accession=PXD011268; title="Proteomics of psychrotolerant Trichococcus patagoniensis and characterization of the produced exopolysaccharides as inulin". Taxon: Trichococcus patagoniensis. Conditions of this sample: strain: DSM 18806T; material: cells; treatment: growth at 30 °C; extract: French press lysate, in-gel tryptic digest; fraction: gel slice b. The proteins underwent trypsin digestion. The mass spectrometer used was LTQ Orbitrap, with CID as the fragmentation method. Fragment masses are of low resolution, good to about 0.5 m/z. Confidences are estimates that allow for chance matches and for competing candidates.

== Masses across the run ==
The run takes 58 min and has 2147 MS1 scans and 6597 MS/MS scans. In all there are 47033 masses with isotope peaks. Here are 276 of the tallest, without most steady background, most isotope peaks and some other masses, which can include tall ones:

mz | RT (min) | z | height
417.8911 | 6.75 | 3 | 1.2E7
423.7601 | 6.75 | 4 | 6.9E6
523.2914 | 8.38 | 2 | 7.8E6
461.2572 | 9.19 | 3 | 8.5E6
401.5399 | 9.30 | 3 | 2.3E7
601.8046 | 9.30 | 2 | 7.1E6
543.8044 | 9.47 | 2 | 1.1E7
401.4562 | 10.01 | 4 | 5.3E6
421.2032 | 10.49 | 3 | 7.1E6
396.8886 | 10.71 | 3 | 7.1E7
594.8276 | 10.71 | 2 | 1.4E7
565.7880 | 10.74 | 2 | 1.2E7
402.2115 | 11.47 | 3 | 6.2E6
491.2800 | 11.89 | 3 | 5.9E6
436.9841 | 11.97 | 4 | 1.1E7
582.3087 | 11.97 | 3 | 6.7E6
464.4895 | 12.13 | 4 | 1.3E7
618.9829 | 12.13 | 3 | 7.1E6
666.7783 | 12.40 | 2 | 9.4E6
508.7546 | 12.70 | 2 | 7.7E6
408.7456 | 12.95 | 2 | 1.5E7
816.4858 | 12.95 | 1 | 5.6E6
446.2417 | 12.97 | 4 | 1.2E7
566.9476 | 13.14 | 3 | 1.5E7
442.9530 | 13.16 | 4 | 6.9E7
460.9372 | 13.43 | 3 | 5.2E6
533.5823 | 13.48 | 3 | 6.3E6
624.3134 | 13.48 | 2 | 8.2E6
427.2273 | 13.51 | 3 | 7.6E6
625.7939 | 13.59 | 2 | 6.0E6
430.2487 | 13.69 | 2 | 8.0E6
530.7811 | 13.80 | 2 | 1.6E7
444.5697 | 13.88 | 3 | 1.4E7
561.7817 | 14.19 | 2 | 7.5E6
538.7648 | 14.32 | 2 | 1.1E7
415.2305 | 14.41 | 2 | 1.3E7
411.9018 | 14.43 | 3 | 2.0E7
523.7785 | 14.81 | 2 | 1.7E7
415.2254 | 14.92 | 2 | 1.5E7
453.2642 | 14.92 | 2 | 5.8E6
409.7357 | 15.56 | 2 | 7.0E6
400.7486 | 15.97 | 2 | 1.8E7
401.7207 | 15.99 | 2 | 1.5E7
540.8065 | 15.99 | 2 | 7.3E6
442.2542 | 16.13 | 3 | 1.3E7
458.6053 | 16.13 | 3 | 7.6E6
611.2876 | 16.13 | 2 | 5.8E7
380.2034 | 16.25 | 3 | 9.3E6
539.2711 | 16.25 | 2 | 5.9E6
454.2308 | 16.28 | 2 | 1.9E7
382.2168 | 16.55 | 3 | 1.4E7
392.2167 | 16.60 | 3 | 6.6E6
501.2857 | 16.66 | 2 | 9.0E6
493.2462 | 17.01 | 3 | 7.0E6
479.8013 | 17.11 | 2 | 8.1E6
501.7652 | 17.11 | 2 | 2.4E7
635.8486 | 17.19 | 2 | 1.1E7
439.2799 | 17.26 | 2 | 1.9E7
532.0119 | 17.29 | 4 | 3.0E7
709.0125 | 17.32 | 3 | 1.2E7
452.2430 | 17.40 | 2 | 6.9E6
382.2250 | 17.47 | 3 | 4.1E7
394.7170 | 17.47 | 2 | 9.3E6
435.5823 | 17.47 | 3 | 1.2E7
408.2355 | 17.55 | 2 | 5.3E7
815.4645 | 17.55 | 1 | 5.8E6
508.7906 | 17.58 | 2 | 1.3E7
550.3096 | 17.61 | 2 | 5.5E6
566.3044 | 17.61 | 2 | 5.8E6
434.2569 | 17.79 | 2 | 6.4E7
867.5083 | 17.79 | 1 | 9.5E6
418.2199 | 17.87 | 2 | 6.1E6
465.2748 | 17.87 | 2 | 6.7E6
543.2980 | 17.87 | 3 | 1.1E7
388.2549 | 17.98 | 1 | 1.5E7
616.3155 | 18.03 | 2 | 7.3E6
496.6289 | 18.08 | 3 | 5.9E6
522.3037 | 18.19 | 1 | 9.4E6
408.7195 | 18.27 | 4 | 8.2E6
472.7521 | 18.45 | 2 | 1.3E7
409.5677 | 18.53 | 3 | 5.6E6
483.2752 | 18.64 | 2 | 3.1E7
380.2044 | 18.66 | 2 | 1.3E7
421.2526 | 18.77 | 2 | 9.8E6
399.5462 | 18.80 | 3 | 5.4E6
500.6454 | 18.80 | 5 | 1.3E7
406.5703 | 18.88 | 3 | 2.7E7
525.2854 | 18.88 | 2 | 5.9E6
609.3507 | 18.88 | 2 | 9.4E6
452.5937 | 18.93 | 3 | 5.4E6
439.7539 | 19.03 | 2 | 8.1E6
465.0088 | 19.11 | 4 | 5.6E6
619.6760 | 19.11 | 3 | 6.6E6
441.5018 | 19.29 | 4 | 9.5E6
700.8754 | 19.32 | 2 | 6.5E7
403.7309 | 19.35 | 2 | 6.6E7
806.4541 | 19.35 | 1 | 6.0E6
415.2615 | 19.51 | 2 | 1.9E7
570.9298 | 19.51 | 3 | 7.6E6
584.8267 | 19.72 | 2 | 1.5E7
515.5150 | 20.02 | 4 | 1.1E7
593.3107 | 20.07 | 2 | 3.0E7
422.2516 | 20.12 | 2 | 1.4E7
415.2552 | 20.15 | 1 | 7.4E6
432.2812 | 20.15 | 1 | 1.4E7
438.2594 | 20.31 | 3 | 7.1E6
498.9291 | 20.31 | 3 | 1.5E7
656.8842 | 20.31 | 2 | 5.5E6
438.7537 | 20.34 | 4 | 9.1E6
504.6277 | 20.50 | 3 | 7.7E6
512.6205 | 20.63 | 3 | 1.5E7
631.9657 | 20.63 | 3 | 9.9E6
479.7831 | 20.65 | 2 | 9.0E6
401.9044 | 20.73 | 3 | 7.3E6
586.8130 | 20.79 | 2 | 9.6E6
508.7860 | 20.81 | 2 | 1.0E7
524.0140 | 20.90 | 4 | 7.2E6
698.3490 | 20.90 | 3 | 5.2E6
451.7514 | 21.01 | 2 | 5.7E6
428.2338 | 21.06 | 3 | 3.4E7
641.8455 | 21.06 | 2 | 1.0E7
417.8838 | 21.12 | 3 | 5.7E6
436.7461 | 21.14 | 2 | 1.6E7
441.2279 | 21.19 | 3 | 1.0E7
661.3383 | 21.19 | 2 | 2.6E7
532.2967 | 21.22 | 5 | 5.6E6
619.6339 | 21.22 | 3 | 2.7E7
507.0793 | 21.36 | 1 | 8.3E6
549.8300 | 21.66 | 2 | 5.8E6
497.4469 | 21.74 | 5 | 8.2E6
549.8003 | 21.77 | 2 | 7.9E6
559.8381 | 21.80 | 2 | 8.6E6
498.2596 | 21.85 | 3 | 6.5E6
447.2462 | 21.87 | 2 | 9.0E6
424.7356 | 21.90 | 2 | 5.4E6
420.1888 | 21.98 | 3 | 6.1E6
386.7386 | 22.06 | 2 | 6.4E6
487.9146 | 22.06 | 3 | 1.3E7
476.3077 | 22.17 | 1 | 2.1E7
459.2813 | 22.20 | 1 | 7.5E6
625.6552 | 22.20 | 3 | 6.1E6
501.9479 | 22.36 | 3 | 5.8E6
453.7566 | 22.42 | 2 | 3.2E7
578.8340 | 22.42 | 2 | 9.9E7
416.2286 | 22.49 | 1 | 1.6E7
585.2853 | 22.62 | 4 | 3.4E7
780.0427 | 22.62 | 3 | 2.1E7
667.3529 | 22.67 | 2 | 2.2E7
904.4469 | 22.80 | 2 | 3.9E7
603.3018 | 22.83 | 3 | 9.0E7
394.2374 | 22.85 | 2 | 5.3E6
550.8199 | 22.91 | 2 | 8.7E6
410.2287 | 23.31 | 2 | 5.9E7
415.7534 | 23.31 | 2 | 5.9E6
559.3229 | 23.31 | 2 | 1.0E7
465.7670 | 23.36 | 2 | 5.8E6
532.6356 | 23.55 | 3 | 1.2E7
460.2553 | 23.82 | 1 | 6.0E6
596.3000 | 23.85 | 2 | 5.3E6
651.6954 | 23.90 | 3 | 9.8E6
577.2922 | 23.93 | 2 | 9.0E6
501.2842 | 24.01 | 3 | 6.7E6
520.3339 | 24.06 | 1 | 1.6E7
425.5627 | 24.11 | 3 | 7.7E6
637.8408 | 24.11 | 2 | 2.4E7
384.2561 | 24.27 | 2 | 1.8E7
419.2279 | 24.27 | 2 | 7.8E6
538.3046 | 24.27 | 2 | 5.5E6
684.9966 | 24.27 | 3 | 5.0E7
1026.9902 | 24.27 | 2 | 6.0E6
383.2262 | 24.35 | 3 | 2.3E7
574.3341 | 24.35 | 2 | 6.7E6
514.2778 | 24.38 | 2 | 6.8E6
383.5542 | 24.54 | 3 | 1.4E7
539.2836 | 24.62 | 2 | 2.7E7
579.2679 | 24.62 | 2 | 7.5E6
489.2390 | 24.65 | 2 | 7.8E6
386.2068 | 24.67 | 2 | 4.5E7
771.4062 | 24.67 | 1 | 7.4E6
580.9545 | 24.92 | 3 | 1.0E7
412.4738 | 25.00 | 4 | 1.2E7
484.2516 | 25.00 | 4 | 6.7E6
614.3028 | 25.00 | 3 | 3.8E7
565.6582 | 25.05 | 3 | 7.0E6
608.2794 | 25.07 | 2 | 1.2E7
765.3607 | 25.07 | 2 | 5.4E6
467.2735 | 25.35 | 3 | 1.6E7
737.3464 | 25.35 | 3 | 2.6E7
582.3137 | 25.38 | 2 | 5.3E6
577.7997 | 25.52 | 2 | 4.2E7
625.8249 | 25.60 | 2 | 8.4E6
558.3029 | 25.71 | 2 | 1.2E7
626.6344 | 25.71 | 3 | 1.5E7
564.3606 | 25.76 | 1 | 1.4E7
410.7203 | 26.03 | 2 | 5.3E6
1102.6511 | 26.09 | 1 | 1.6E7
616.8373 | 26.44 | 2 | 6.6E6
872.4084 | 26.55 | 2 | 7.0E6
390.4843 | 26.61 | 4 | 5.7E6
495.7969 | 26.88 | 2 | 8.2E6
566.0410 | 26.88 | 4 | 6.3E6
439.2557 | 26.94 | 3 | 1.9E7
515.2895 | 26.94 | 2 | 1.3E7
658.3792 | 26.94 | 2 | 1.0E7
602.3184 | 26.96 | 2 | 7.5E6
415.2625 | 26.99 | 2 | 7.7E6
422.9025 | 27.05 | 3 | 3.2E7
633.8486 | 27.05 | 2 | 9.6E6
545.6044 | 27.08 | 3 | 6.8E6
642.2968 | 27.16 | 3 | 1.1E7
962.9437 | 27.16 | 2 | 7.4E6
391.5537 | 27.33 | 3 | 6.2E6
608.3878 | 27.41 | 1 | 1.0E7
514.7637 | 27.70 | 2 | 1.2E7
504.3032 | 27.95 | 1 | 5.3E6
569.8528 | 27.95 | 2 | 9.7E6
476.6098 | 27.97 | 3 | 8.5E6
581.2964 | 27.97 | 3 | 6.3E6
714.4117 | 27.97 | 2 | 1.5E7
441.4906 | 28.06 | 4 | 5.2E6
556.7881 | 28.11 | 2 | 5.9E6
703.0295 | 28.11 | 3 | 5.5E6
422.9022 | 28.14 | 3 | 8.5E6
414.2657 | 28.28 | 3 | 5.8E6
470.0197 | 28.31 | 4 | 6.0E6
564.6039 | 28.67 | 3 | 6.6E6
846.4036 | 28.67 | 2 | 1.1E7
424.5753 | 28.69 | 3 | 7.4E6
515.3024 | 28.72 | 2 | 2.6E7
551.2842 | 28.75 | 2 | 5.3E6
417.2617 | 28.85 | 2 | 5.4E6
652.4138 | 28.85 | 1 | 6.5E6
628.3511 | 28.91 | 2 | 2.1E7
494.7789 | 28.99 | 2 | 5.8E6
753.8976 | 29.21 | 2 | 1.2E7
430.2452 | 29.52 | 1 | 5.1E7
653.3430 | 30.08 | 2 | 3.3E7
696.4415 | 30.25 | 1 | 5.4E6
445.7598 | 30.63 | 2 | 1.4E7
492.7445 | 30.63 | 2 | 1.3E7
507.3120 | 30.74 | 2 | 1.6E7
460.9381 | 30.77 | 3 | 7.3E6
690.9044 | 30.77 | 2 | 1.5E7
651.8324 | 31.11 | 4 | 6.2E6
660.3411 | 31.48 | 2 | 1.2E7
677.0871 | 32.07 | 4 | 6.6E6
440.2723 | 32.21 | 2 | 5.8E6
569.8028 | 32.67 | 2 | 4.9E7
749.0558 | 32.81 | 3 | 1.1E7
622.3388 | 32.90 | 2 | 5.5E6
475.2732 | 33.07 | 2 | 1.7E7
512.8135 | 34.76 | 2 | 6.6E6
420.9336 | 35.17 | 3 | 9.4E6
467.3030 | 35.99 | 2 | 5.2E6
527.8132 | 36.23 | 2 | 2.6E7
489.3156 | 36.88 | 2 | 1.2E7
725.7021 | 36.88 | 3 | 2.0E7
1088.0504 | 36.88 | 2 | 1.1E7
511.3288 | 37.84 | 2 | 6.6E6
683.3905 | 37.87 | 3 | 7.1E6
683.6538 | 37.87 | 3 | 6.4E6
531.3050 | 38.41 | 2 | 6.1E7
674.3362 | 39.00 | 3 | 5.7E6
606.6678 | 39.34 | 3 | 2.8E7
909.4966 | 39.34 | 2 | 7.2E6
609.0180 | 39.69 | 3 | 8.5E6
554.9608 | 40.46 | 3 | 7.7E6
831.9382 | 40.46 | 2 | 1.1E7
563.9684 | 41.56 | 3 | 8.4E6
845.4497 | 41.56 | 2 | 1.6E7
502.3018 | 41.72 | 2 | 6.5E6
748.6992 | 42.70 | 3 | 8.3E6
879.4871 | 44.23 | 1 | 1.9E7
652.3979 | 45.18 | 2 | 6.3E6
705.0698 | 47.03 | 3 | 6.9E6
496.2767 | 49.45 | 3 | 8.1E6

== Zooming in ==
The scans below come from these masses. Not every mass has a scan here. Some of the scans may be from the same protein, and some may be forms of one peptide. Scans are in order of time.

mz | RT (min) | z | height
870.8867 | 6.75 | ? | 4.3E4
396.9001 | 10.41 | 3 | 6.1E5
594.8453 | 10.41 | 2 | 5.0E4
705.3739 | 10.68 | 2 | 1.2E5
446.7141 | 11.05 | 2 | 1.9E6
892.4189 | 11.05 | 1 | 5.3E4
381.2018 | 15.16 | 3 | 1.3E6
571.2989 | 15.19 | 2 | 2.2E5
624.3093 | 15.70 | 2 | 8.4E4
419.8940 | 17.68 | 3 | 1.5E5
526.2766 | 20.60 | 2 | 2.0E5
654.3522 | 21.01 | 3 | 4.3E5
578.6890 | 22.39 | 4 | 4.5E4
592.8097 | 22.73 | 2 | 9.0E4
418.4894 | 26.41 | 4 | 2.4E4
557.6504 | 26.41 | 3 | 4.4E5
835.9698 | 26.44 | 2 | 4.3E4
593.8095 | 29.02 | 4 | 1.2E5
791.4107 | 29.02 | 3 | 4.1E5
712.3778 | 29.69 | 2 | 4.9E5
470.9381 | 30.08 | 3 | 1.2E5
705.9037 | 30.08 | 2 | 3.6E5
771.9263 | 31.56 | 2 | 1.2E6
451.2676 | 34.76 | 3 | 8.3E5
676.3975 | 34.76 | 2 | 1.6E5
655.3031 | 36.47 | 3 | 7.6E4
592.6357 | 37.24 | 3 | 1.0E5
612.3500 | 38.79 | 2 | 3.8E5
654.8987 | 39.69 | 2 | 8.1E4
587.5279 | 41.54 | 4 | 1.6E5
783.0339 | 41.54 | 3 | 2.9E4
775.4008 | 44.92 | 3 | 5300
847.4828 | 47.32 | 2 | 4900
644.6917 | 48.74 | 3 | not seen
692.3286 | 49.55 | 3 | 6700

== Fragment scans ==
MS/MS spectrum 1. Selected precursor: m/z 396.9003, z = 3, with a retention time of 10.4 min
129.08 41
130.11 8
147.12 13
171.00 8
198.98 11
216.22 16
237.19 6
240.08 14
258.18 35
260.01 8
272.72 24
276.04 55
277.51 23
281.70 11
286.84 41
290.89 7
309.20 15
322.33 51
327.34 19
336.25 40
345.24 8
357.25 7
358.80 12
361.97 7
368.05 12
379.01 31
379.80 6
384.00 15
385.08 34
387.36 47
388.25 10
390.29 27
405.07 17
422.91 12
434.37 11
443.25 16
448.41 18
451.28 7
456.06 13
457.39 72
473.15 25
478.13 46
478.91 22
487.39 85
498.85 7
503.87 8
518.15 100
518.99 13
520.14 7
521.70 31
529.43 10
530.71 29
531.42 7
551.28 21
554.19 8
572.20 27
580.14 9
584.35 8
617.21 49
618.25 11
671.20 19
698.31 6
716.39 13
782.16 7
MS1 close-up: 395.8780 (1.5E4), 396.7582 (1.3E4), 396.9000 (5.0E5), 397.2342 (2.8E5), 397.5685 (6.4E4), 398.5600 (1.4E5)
Peaks accounted for:
129.08 → y1-18
147.12 → y1
198.98 → b2-17
237.19 → b4^2
276.04 → y2
277.51 → b5-18^2
286.84 → b5^2
309.20 → y5^2
336.25 → b6^2
358.80 → y6^2
368.05 → y9^3
405.07 → y3
422.91 → y7^2
457.39 → b8^2
473.15 → b4
487.39 → y8^2
518.15 → y4
518.99 → y4+i
521.70 → b9^2
551.28 → y9^2
554.19 → b5-18
572.20 → b5
617.21 → y5
618.25 → y5+i
671.20 → b6
698.31 → y6-18
716.39 → y6
Best hit: SKEKVVLEEK (confidence 99%)
Protein: Aldehyde-alcohol dehydrogenase (C8U37_1337, A0A2T5I843)

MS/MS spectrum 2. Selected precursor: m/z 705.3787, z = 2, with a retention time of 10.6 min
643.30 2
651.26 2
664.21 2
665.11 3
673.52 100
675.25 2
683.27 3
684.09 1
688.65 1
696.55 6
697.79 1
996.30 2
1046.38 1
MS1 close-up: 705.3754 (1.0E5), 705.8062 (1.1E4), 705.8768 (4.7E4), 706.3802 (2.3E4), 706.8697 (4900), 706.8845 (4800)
Peaks accounted for: none
Best hit: TGVRPNVVGM[Oxidation]HAR (confidence 60%)
Protein: Aldehyde-alcohol dehydrogenase (C8U37_1337, A0A2T5I843), if the peptide is right

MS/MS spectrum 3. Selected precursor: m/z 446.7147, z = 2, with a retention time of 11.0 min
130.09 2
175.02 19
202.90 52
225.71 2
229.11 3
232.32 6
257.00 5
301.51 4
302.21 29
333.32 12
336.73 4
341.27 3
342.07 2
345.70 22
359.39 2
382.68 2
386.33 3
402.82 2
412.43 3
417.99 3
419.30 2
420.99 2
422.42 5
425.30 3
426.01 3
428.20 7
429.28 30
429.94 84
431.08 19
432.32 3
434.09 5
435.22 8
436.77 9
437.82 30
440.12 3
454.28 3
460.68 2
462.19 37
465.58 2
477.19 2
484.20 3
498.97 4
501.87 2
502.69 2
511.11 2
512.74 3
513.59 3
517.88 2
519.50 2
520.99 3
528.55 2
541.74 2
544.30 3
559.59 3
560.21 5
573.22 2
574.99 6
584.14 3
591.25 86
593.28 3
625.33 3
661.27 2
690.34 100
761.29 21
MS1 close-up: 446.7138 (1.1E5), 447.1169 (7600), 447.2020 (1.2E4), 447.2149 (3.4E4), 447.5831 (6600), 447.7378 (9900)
Peaks accounted for:
175.02 → y1 or a2
202.90 → b2
302.21 → b3
333.32 → y3
345.70 → y6^2
437.82 → parent-18^2
462.19 → y4
560.21 → b5
573.22 → y5-18
591.25 → y5
661.27 → b6
690.34 → y6
761.29 → y7
Best hit: MAVEETGR (confidence 99%)
Protein: Aldehyde-alcohol dehydrogenase (C8U37_1337, A0A2T5I843)

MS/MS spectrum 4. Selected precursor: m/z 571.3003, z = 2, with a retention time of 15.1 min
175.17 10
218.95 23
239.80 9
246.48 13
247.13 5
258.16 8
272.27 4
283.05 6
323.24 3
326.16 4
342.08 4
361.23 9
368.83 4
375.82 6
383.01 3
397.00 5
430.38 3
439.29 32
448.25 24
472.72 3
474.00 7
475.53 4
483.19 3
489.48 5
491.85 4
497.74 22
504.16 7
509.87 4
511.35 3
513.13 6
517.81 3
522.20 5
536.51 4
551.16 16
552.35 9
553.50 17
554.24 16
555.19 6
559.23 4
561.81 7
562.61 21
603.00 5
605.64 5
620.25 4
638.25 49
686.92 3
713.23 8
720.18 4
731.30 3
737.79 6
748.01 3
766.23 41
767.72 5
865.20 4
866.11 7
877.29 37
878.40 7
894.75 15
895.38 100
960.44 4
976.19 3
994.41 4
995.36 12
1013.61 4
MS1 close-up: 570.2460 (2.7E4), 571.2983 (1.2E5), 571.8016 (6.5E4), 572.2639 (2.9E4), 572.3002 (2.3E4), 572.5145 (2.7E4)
Peaks accounted for:
218.95 → a2
247.13 → b2
439.29 → y7-18^2
448.25 → y7^2
497.74 → y8^2
504.16 → b4
551.16 → y4
620.25 → y5-18
638.25 → y5
720.18 → b6-18
766.23 → y6
895.38 → y7
994.41 → y8
995.36 → b8
Best hit: FVEKSFQEK (confidence 99%)
Protein: Dihydrolipoyl dehydrogenase (C8U37_101220, A0A2T5IRC5)

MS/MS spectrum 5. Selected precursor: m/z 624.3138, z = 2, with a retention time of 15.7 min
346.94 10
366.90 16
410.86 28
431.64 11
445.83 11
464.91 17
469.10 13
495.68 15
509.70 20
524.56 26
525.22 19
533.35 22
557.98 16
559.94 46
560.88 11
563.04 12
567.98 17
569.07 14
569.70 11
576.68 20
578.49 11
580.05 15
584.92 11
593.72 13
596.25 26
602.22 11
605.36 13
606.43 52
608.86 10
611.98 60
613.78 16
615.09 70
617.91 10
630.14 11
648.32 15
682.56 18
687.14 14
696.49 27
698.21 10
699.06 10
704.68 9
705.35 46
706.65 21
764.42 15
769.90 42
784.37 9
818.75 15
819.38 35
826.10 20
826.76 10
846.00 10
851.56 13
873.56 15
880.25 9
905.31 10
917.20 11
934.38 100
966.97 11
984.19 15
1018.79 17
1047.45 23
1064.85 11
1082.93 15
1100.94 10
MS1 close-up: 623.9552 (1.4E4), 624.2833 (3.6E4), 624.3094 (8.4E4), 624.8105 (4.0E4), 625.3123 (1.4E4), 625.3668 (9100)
Peaks accounted for:
525.22 → b5-18
533.35 → y5
559.94 → y11^2
615.09 → parent-18^2
648.32 → y6
698.21 → b7-17
705.35 → y7
784.37 → b8-18
819.38 → y8
934.38 → y9
1047.45 → y10
Best hit: EAIDNGDSVTVK (confidence 99%)
Protein: Dihydrolipoyl dehydrogenase (C8U37_101220, A0A2T5IRC5)

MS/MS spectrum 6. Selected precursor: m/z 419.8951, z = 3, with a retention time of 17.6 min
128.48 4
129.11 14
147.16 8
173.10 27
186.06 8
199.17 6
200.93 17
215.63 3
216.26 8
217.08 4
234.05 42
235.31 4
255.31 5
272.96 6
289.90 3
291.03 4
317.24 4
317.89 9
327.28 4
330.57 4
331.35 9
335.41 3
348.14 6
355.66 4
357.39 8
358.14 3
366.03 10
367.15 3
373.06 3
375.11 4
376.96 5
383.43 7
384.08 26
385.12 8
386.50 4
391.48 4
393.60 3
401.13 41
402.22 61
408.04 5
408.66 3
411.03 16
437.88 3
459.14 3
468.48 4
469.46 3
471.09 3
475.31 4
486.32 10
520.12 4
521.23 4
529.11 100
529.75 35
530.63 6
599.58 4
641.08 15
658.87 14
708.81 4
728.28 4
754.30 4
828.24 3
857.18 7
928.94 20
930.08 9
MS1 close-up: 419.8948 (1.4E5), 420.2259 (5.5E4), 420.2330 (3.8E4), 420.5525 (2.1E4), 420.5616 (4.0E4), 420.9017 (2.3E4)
Peaks accounted for: none
Best hit: unidentified

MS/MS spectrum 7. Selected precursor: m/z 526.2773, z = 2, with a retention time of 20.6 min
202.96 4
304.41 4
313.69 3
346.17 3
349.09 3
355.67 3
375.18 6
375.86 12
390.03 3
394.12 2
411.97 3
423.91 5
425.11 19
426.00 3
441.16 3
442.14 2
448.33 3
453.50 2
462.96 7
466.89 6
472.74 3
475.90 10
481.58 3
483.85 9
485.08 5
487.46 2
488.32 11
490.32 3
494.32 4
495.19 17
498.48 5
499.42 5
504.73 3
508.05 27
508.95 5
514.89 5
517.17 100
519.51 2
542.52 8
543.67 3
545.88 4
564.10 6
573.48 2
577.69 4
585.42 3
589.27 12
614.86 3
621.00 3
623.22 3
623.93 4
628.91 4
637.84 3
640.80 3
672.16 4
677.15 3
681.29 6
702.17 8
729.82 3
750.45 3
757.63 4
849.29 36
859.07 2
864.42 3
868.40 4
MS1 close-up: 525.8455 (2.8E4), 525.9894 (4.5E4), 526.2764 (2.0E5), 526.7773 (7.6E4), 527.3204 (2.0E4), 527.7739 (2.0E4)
Peaks accounted for:
202.96 → b2
375.18 → y3
425.11 → y7^2
462.96 → b4
475.90 → y8^2
488.32 → y4
517.17 → parent-18^2
564.10 → b5
589.27 → y5
677.15 → b6
849.29 → y7
Best hit: TTM[Oxidation]LTLAER (confidence 99%)
Protein: Peptidase T (pepT, A0A2T5ILM0)

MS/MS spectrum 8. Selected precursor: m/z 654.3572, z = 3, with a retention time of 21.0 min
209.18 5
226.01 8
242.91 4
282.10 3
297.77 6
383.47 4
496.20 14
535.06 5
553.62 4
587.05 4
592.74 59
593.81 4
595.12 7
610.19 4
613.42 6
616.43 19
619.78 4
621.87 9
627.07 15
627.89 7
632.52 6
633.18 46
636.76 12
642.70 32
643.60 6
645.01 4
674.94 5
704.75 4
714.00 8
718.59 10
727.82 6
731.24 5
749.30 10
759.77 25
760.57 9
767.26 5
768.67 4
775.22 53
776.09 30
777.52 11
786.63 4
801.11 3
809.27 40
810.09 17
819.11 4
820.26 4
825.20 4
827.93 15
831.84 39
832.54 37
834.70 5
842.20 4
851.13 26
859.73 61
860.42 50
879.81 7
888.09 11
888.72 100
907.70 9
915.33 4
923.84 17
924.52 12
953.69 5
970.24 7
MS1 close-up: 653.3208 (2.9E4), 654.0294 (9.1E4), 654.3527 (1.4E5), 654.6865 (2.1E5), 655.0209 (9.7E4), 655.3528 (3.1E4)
Peaks accounted for:
496.20 → y8^2
613.42 → b6
616.43 → y16^3
674.94 → y11^2
714.00 → b13^2
749.30 → y6
759.77 → y13^2
809.27 → y14^2
851.13 → y15-18^2
859.73 → y15^2
923.84 → y16^2
Best hit: NKTVGIIEDNKVDQIM[Oxidation]K (confidence 99%)
Protein: Aldehyde-alcohol dehydrogenase (C8U37_1337, A0A2T5I843)

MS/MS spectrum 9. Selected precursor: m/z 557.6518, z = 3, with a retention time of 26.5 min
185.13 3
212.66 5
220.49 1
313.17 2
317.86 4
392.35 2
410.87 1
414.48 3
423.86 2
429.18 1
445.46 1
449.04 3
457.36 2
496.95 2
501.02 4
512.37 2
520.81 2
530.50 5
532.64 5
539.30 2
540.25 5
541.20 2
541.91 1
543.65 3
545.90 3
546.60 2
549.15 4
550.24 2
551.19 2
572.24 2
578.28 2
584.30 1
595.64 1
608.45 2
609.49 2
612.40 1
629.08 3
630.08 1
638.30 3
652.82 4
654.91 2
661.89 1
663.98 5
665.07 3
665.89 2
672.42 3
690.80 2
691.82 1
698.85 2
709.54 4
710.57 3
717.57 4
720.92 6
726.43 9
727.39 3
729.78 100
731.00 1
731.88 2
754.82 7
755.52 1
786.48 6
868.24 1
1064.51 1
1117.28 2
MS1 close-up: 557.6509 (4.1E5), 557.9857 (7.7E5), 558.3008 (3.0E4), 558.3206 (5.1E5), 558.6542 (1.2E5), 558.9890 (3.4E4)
Peaks accounted for:
185.13 → a2
578.28 → y11^2
629.08 → y12^2
672.42 → y13^2
698.85 → b14^2
720.92 → y14-18^2
729.78 → y14^2
786.48 → y15^2
Best hit: VIDSTGGLNLTEVPKK (confidence 90%)
Protein: Dihydrolipoyl dehydrogenase (C8U37_101220, A0A2T5IRC5)

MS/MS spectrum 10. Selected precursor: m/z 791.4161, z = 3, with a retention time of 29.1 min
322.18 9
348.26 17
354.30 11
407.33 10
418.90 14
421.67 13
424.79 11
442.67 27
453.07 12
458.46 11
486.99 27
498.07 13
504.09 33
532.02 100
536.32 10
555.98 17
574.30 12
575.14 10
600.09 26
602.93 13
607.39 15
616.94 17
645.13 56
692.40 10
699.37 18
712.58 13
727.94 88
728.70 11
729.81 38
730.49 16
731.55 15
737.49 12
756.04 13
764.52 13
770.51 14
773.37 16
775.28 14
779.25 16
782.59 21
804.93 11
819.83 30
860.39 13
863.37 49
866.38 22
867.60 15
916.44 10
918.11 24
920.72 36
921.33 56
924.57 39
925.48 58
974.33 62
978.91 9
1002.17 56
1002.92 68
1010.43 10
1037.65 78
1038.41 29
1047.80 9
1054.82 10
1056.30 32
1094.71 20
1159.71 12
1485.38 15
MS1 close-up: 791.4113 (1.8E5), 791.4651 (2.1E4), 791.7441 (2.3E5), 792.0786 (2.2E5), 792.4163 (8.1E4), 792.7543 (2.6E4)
Peaks accounted for:
727.94 → y12^2
773.37 → y6-17
819.83 → y14^2
863.37 → y15^2
920.72 → b17^2
921.33 → y16^2
1002.92 → y17^2
1094.71 → y19^2
Best hit: LAIAYDSALPQNEVPEQTEKR (confidence 90%)
Protein: Peptidase T (pepT, A0A2T5ILM0)

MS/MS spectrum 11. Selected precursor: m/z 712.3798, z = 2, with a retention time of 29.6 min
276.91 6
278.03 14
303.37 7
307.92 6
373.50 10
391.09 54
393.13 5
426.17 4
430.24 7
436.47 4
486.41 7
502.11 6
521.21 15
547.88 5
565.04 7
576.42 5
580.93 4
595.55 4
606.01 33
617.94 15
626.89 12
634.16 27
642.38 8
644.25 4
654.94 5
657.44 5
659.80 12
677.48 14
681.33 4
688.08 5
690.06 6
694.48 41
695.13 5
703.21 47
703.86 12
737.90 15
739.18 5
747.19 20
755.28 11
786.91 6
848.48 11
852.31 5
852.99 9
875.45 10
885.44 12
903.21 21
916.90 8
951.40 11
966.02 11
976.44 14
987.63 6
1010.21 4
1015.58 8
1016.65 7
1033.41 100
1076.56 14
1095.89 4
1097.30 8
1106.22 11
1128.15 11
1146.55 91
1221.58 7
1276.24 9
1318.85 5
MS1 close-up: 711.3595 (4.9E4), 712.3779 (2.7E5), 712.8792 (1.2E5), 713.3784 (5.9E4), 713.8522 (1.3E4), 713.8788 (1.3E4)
Peaks accounted for:
278.03 → b2
391.09 → b3
430.24 → b4-18
521.21 → y5
634.16 → y6
677.48 → b6
703.21 → parent-18^2
747.19 → y7
848.48 → y8
875.45 → a8
885.44 → b8-18
903.21 → b8
976.44 → y9
987.63 → b9-17
1015.58 → y10-18
1016.65 → y10-18+i
1033.41 → y10
1146.55 → y11
Best hit: NYIGQTLITTDGK (confidence 99%)
Protein: Peptidase T (pepT, A0A2T5ILM0)

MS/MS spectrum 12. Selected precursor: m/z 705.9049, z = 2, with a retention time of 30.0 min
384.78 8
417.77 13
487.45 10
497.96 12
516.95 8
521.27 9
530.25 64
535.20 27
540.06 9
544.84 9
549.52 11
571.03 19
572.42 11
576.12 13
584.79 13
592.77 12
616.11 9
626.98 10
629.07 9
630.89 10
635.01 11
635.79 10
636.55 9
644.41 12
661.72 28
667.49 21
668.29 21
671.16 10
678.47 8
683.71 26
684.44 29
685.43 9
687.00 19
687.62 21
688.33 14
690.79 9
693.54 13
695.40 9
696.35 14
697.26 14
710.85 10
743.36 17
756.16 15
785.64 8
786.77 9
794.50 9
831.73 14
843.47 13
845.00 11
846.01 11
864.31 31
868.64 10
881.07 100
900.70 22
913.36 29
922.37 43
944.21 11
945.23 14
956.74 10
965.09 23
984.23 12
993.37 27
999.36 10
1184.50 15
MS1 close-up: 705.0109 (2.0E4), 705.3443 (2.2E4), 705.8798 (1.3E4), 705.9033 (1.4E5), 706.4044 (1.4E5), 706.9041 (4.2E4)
Peaks accounted for:
530.25 → y5
629.07 → y6
668.29 → b7
743.36 → y7
864.31 → b9-17
913.36 → y9
Best hit: IAELAGLNVPANTK (confidence 90%)
Protein: Aldehyde-alcohol dehydrogenase (C8U37_1337, A0A2T5I843)

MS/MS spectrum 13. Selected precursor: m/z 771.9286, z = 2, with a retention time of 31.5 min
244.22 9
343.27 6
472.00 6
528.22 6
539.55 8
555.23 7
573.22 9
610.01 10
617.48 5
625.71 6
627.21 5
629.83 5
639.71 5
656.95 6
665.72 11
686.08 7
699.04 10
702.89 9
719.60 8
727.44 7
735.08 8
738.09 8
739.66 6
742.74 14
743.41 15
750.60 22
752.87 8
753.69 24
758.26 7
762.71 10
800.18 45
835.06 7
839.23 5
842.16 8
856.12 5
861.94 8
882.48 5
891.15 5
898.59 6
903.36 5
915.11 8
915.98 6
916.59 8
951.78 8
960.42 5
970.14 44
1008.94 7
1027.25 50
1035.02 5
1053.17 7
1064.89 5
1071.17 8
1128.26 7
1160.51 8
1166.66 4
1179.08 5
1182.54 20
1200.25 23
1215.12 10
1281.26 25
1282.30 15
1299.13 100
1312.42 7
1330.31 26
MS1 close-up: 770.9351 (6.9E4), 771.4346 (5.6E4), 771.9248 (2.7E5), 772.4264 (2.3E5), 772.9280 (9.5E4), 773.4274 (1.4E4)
Peaks accounted for:
472.00 → y4
573.22 → y5 or b6
665.72 → y13^2
686.08 → y6
762.71 → parent-18^2
800.18 → y7
839.23 → b9-18
970.14 → y9
1027.25 → y10
1053.17 → b11-18
1071.17 → b11
1128.26 → y11
1200.25 → b12
1281.26 → b13-18
1282.30 → b13-18+i
1312.42 → y13-18
1330.31 → y13
Best hit: VIDSTGGLNLTEVPK (confidence 99%)
Protein: Dihydrolipoyl dehydrogenase (C8U37_101220, A0A2T5IRC5)

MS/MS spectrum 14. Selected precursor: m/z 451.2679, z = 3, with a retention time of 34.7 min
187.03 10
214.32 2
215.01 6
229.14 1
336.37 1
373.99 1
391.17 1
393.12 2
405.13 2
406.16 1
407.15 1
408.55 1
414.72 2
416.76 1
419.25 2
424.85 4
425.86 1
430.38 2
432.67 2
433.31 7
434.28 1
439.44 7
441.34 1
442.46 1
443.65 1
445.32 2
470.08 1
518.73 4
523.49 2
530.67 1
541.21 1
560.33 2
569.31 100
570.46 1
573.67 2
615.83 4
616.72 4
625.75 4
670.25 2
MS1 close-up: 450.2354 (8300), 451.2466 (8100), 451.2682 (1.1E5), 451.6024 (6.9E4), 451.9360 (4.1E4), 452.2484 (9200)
Peaks accounted for:
187.03 → a2
215.01 → b2
518.73 → y9^2
569.31 → y10^2
625.75 → y11^2
Best hit: TLTSGVEYLLKK (confidence 90%)
Protein: Dihydrolipoyl dehydrogenase (C8U37_101220, A0A2T5IRC5)

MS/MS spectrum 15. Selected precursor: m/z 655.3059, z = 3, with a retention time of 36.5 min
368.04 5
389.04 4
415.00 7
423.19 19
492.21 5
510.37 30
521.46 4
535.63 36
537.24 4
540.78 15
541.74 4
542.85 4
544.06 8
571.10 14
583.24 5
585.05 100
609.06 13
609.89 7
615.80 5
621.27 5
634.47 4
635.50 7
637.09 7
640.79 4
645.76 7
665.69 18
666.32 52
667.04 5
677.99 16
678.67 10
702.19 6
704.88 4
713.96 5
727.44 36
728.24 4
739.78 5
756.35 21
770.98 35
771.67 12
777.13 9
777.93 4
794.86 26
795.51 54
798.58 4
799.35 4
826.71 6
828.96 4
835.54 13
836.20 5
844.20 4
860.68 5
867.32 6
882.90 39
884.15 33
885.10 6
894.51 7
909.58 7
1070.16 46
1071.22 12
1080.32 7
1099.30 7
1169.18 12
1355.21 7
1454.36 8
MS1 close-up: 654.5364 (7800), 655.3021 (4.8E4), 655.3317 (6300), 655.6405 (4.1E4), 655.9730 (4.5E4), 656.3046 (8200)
Peaks accounted for:
368.04 → b5
423.19 → y3
535.63 → b10^2
540.78 → y9^2
585.05 → b11^2
609.06 → y5
666.32 → y6
677.99 → b13^2
727.44 → b14^2
756.35 → b8
770.98 → b15^2
777.13 → y7-18
794.86 → y7
798.58 → y13^2
835.54 → b16-18^2
882.90 → y15^2
1070.16 → b10
1071.22 → b10+i
1080.32 → y9
1169.18 → b11
1355.21 → b13
1454.36 → b14
Best hit: AGAPADC[Carbamidomethyl]IQWVEGVSM[Oxidation]EK (confidence 99%)
Protein: Aldehyde-alcohol dehydrogenase (C8U37_1337, A0A2T5I843)

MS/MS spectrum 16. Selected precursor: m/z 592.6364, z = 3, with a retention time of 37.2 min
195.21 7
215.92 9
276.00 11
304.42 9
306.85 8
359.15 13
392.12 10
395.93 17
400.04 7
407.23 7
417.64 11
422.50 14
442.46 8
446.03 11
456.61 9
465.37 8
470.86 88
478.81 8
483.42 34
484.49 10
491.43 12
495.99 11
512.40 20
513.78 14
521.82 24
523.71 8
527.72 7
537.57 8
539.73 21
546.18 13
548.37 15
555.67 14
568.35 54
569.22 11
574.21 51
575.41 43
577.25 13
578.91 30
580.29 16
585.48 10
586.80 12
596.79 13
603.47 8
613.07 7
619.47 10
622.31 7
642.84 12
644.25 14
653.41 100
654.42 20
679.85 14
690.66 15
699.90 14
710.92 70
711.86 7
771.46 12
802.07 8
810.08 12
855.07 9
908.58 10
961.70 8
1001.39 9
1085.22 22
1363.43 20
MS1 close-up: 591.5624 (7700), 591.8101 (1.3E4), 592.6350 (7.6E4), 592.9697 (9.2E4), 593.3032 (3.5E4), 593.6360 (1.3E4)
Peaks accounted for:
276.00 → y2
483.42 → y9^2
539.73 → y10^2
568.35 → y11^2
586.80 → parent-18^3
596.79 → y12^2
653.41 → y13^2
710.92 → y14^2
771.46 → y7
908.58 → y8
Best hit: [Gln->pyro-Glu]-QMLDLGGLGHSASLHTR (confidence 99%)
Protein: Aldehyde-alcohol dehydrogenase (C8U37_1337, A0A2T5I843)

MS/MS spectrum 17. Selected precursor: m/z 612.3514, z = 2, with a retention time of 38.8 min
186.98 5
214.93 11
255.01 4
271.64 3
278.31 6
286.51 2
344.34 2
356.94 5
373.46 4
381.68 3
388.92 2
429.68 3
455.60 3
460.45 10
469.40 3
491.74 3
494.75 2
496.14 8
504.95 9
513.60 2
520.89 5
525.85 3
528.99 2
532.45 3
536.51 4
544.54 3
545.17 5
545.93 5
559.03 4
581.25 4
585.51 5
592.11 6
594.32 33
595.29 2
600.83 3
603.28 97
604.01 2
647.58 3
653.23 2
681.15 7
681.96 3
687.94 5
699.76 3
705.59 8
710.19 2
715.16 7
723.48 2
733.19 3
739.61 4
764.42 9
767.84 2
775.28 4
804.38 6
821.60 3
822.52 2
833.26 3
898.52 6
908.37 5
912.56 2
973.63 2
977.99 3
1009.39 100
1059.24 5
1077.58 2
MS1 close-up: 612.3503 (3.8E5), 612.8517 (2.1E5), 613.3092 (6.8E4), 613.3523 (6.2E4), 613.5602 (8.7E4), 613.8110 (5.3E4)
Peaks accounted for:
186.98 → a2
214.93 → b2
460.45 → b5
496.14 → y9-18^2
504.95 → y9^2
559.03 → b6
603.28 → parent-18^2
764.42 → y6
804.38 → y7-17
833.26 → b8-18
908.37 → y8
1009.39 → y9
1077.58 → b10
Best hit: TLTSGVEYLLK (confidence 99%)
Protein: Dihydrolipoyl dehydrogenase (C8U37_101220, A0A2T5IRC5)

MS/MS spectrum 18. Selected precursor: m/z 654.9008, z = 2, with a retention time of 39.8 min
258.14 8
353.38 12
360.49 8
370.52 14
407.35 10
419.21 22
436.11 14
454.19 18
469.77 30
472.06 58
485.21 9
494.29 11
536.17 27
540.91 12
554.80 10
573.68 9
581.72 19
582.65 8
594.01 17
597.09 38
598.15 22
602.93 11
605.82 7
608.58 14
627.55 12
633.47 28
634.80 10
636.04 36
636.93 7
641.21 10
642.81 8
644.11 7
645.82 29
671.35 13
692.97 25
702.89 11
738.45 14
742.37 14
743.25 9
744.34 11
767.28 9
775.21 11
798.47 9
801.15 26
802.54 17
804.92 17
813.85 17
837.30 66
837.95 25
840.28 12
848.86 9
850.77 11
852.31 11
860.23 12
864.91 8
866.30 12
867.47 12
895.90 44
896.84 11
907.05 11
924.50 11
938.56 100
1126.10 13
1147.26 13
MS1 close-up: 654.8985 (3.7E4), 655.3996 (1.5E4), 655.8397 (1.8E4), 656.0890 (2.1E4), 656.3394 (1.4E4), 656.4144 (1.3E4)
Peaks accounted for:
258.14 → b3
419.21 → y7^2
454.19 → b5-18
469.77 → y8^2
472.06 → b5
554.80 → y10^2
645.82 → parent-18^2
837.30 → y7
924.50 → b9
938.56 → y8
Best hit: SLGITPIIEPIR (confidence 99%)
Protein: Peptidase T (pepT, A0A2T5ILM0)

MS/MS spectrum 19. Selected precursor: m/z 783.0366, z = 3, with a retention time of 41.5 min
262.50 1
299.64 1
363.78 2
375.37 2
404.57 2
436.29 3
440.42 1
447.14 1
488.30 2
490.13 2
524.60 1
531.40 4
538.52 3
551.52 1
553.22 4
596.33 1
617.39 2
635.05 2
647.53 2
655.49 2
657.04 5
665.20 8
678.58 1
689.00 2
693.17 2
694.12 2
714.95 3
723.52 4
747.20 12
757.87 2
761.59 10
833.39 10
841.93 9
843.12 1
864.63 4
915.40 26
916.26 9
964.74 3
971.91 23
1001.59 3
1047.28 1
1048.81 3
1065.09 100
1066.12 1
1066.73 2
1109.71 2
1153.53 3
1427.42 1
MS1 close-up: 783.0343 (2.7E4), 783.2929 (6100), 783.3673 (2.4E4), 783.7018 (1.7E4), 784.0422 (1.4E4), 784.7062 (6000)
Peaks accounted for:
531.40 → y5
665.20 → b5
761.59 → b12^2
833.39 → y14-17^2 or y14-18^2
841.93 → y14^2
915.40 → y15^2
971.91 → y16^2
1065.09 → y17^2
Best hit: AM[Oxidation]WLFYEHPESDFFGAKQK (confidence 90%)
Protein: Aldehyde-alcohol dehydrogenase (C8U37_1337, A0A2T5I843)

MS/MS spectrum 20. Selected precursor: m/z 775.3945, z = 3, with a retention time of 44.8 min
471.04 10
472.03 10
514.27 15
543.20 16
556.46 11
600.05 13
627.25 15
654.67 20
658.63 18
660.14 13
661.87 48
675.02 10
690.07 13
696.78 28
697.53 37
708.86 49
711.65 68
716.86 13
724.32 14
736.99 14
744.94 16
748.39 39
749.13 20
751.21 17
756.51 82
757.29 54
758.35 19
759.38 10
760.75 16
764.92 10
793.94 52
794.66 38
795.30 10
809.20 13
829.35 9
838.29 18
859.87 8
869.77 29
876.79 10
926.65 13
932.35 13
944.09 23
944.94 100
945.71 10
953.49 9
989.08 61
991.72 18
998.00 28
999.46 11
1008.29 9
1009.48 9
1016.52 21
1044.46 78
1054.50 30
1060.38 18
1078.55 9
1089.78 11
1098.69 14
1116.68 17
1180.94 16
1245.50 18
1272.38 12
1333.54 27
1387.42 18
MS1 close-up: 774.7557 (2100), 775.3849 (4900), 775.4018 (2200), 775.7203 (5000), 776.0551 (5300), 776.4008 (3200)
Peaks accounted for:
543.20 → b6
794.66 → b16^2
944.94 → b19-18^2
1054.50 → b21^2
1089.78 → b22^2
1245.50 → b12
Best hit: AM[Oxidation]PGVAFTDPELATIGFTAAEAK (confidence 90%)
Protein: Dihydrolipoyl dehydrogenase (C8U37_101220, A0A2T5IRC5)

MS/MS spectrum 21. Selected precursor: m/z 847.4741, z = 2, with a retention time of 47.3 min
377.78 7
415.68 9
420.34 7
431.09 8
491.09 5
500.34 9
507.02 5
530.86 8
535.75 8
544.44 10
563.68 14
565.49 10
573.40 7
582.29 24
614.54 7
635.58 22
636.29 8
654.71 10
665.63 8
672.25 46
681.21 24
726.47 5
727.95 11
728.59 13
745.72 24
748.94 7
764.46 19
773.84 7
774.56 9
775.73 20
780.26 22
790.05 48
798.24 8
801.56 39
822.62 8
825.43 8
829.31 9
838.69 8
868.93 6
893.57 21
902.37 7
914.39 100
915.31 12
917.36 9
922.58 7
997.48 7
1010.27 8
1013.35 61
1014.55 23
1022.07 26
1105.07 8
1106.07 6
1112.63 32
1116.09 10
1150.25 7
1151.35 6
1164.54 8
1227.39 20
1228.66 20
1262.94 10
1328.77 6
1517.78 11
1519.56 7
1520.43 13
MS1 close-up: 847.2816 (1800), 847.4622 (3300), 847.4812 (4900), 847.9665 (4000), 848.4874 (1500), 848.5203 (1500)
Peaks accounted for:
431.09 → y3
544.44 → y4
582.29 → b5
614.54 → y10^2
672.25 → y5
681.21 → b6
773.84 → y13^2
780.26 → b7
801.56 → y6
893.57 → b8
914.39 → y7
915.31 → y7+i
1013.35 → y8
1014.55 → y8+i
1112.63 → y9
1227.39 → y10
1519.56 → b13
Best hit: FGYVDVVIEQLKQR (confidence 99%)
Protein: Aldehyde-alcohol dehydrogenase (C8U37_1337, A0A2T5I843)

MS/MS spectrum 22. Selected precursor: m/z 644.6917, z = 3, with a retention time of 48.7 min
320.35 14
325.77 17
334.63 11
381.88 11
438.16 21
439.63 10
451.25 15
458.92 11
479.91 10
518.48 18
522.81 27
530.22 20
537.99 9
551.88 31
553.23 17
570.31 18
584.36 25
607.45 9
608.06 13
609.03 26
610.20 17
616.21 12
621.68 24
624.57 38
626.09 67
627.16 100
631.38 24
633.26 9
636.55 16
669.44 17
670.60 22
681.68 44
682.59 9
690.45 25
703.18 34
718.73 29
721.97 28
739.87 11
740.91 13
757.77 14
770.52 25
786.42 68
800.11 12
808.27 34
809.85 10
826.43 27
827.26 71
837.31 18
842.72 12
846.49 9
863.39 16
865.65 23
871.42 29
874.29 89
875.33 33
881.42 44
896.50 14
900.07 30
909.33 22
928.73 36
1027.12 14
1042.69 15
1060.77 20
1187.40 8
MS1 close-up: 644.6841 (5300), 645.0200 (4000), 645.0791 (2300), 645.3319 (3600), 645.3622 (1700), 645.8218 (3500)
Peaks accounted for:
553.23 → y5
626.09 → y11^2
690.45 → y12^2 or b13^2
739.87 → y13^2
881.42 → y16^2
896.50 → y8
Best hit: AVAVIVEIIKQSQGYGEQ (confidence 90%)
Protein: Peptidase T (pepT, A0A2T5ILM0)

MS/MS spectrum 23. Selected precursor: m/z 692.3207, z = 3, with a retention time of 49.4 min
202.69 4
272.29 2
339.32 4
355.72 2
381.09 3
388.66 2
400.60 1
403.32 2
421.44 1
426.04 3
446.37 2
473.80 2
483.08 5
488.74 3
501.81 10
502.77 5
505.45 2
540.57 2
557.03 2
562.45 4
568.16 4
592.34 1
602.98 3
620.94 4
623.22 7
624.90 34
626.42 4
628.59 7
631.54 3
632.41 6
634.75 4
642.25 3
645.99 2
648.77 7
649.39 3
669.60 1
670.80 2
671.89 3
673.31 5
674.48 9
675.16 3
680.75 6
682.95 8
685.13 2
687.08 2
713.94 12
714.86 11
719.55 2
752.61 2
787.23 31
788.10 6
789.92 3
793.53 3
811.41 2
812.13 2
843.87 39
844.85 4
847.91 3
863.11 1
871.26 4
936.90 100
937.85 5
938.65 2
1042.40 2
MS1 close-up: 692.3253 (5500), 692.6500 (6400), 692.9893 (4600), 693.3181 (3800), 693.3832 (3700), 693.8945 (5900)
Peaks accounted for:
624.90 → y15^3
649.39 → b5
713.94 → y12^2
787.23 → y13^2
843.87 → y14^2
936.90 → y15^2
Best hit: AMWLFYEHPESDFFGAK (confidence 90%)
Protein: Aldehyde-alcohol dehydrogenase (C8U37_1337, A0A2T5I843)

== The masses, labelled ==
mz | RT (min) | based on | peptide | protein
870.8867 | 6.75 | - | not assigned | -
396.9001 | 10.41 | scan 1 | SKEKVVLEEK | Aldehyde-alcohol dehydrogenase (A0A2T5I843)
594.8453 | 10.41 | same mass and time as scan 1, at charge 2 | SKEKVVLEEK | Aldehyde-alcohol dehydrogenase (A0A2T5I843)
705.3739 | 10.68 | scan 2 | TGVRPNVVGM[Oxidation]HAR (uncertain) | Aldehyde-alcohol dehydrogenase (A0A2T5I843), if the peptide is right
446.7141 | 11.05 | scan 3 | MAVEETGR | Aldehyde-alcohol dehydrogenase (A0A2T5I843)
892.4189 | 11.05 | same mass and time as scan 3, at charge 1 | MAVEETGR | Aldehyde-alcohol dehydrogenase (A0A2T5I843)
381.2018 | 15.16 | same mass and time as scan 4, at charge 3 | FVEKSFQEK | Dihydrolipoyl dehydrogenase (A0A2T5IRC5)
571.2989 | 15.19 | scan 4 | FVEKSFQEK | Dihydrolipoyl dehydrogenase (A0A2T5IRC5)
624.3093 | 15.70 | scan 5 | EAIDNGDSVTVK | Dihydrolipoyl dehydrogenase (A0A2T5IRC5)
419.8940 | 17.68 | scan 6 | not assigned | -
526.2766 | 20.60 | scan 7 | TTM[Oxidation]LTLAER | pepT
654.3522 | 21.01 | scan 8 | NKTVGIIEDNKVDQIM[Oxidation]K | Aldehyde-alcohol dehydrogenase (A0A2T5I843)
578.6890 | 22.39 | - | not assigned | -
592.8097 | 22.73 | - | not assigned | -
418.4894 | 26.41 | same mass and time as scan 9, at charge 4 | VIDSTGGLNLTEVPKK | Dihydrolipoyl dehydrogenase (A0A2T5IRC5)
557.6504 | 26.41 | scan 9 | VIDSTGGLNLTEVPKK | Dihydrolipoyl dehydrogenase (A0A2T5IRC5)
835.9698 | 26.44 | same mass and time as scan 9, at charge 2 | VIDSTGGLNLTEVPKK | Dihydrolipoyl dehydrogenase (A0A2T5IRC5)
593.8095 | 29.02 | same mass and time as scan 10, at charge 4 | LAIAYDSALPQNEVPEQTEKR | pepT
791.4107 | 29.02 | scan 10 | LAIAYDSALPQNEVPEQTEKR | pepT
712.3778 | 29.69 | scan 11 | NYIGQTLITTDGK | pepT
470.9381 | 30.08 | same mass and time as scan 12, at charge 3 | IAELAGLNVPANTK | Aldehyde-alcohol dehydrogenase (A0A2T5I843)
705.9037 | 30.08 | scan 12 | IAELAGLNVPANTK | Aldehyde-alcohol dehydrogenase (A0A2T5I843)
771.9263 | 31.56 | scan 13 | VIDSTGGLNLTEVPK | Dihydrolipoyl dehydrogenase (A0A2T5IRC5)
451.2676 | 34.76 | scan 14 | TLTSGVEYLLKK | Dihydrolipoyl dehydrogenase (A0A2T5IRC5)
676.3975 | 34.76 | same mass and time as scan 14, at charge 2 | TLTSGVEYLLKK | Dihydrolipoyl dehydrogenase (A0A2T5IRC5)
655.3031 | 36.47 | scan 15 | AGAPADC[Carbamidomethyl]IQWVEGVSM[Oxidation]EK | Aldehyde-alcohol dehydrogenase (A0A2T5I843)
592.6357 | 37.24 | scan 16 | [Gln->pyro-Glu]-QMLDLGGLGHSASLHTR | Aldehyde-alcohol dehydrogenase (A0A2T5I843)
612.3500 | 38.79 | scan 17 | TLTSGVEYLLK | Dihydrolipoyl dehydrogenase (A0A2T5IRC5)
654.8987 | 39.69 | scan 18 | SLGITPIIEPIR | pepT
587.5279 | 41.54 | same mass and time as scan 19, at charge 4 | AM[Oxidation]WLFYEHPESDFFGAKQK | Aldehyde-alcohol dehydrogenase (A0A2T5I843)
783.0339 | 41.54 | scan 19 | AM[Oxidation]WLFYEHPESDFFGAKQK | Aldehyde-alcohol dehydrogenase (A0A2T5I843)
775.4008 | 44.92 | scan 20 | AM[Oxidation]PGVAFTDPELATIGFTAAEAK | Dihydrolipoyl dehydrogenase (A0A2T5IRC5)
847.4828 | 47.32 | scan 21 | FGYVDVVIEQLKQR | Aldehyde-alcohol dehydrogenase (A0A2T5I843)
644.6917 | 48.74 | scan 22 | AVAVIVEIIKQSQGYGEQ | pepT
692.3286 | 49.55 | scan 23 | AMWLFYEHPESDFFGAK | Aldehyde-alcohol dehydrogenase (A0A2T5I843)

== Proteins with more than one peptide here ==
- Scans 1, 3, 8, 12, 15, 16, 19, 21 and 23: 9 peptides of Aldehyde-alcohol dehydrogenase (C8U37_1337, A0A2T5I843). These scans cover residues 2-11, 64-71, 95-111, 172-189, 318-331, 372-388, 500-513 and 563-581 of its 867 residues. Scan 2 may belong here too.
- Scans 4, 5, 9, 13, 14, 17 and 20: 7 peptides of Dihydrolipoyl dehydrogenase (C8U37_101220, A0A2T5IRC5). These scans cover residues 99-110, 164-179, 223-231, 243-254 and 348-370 of its 468 residues.
- Scans 7, 10, 11, 18 and 22: 5 peptides of Peptidase T (pepT, A0A2T5ILM0). These scans cover residues 125-137, 241-261, 296-304, 345-356 and 396-413 of its 413 residues.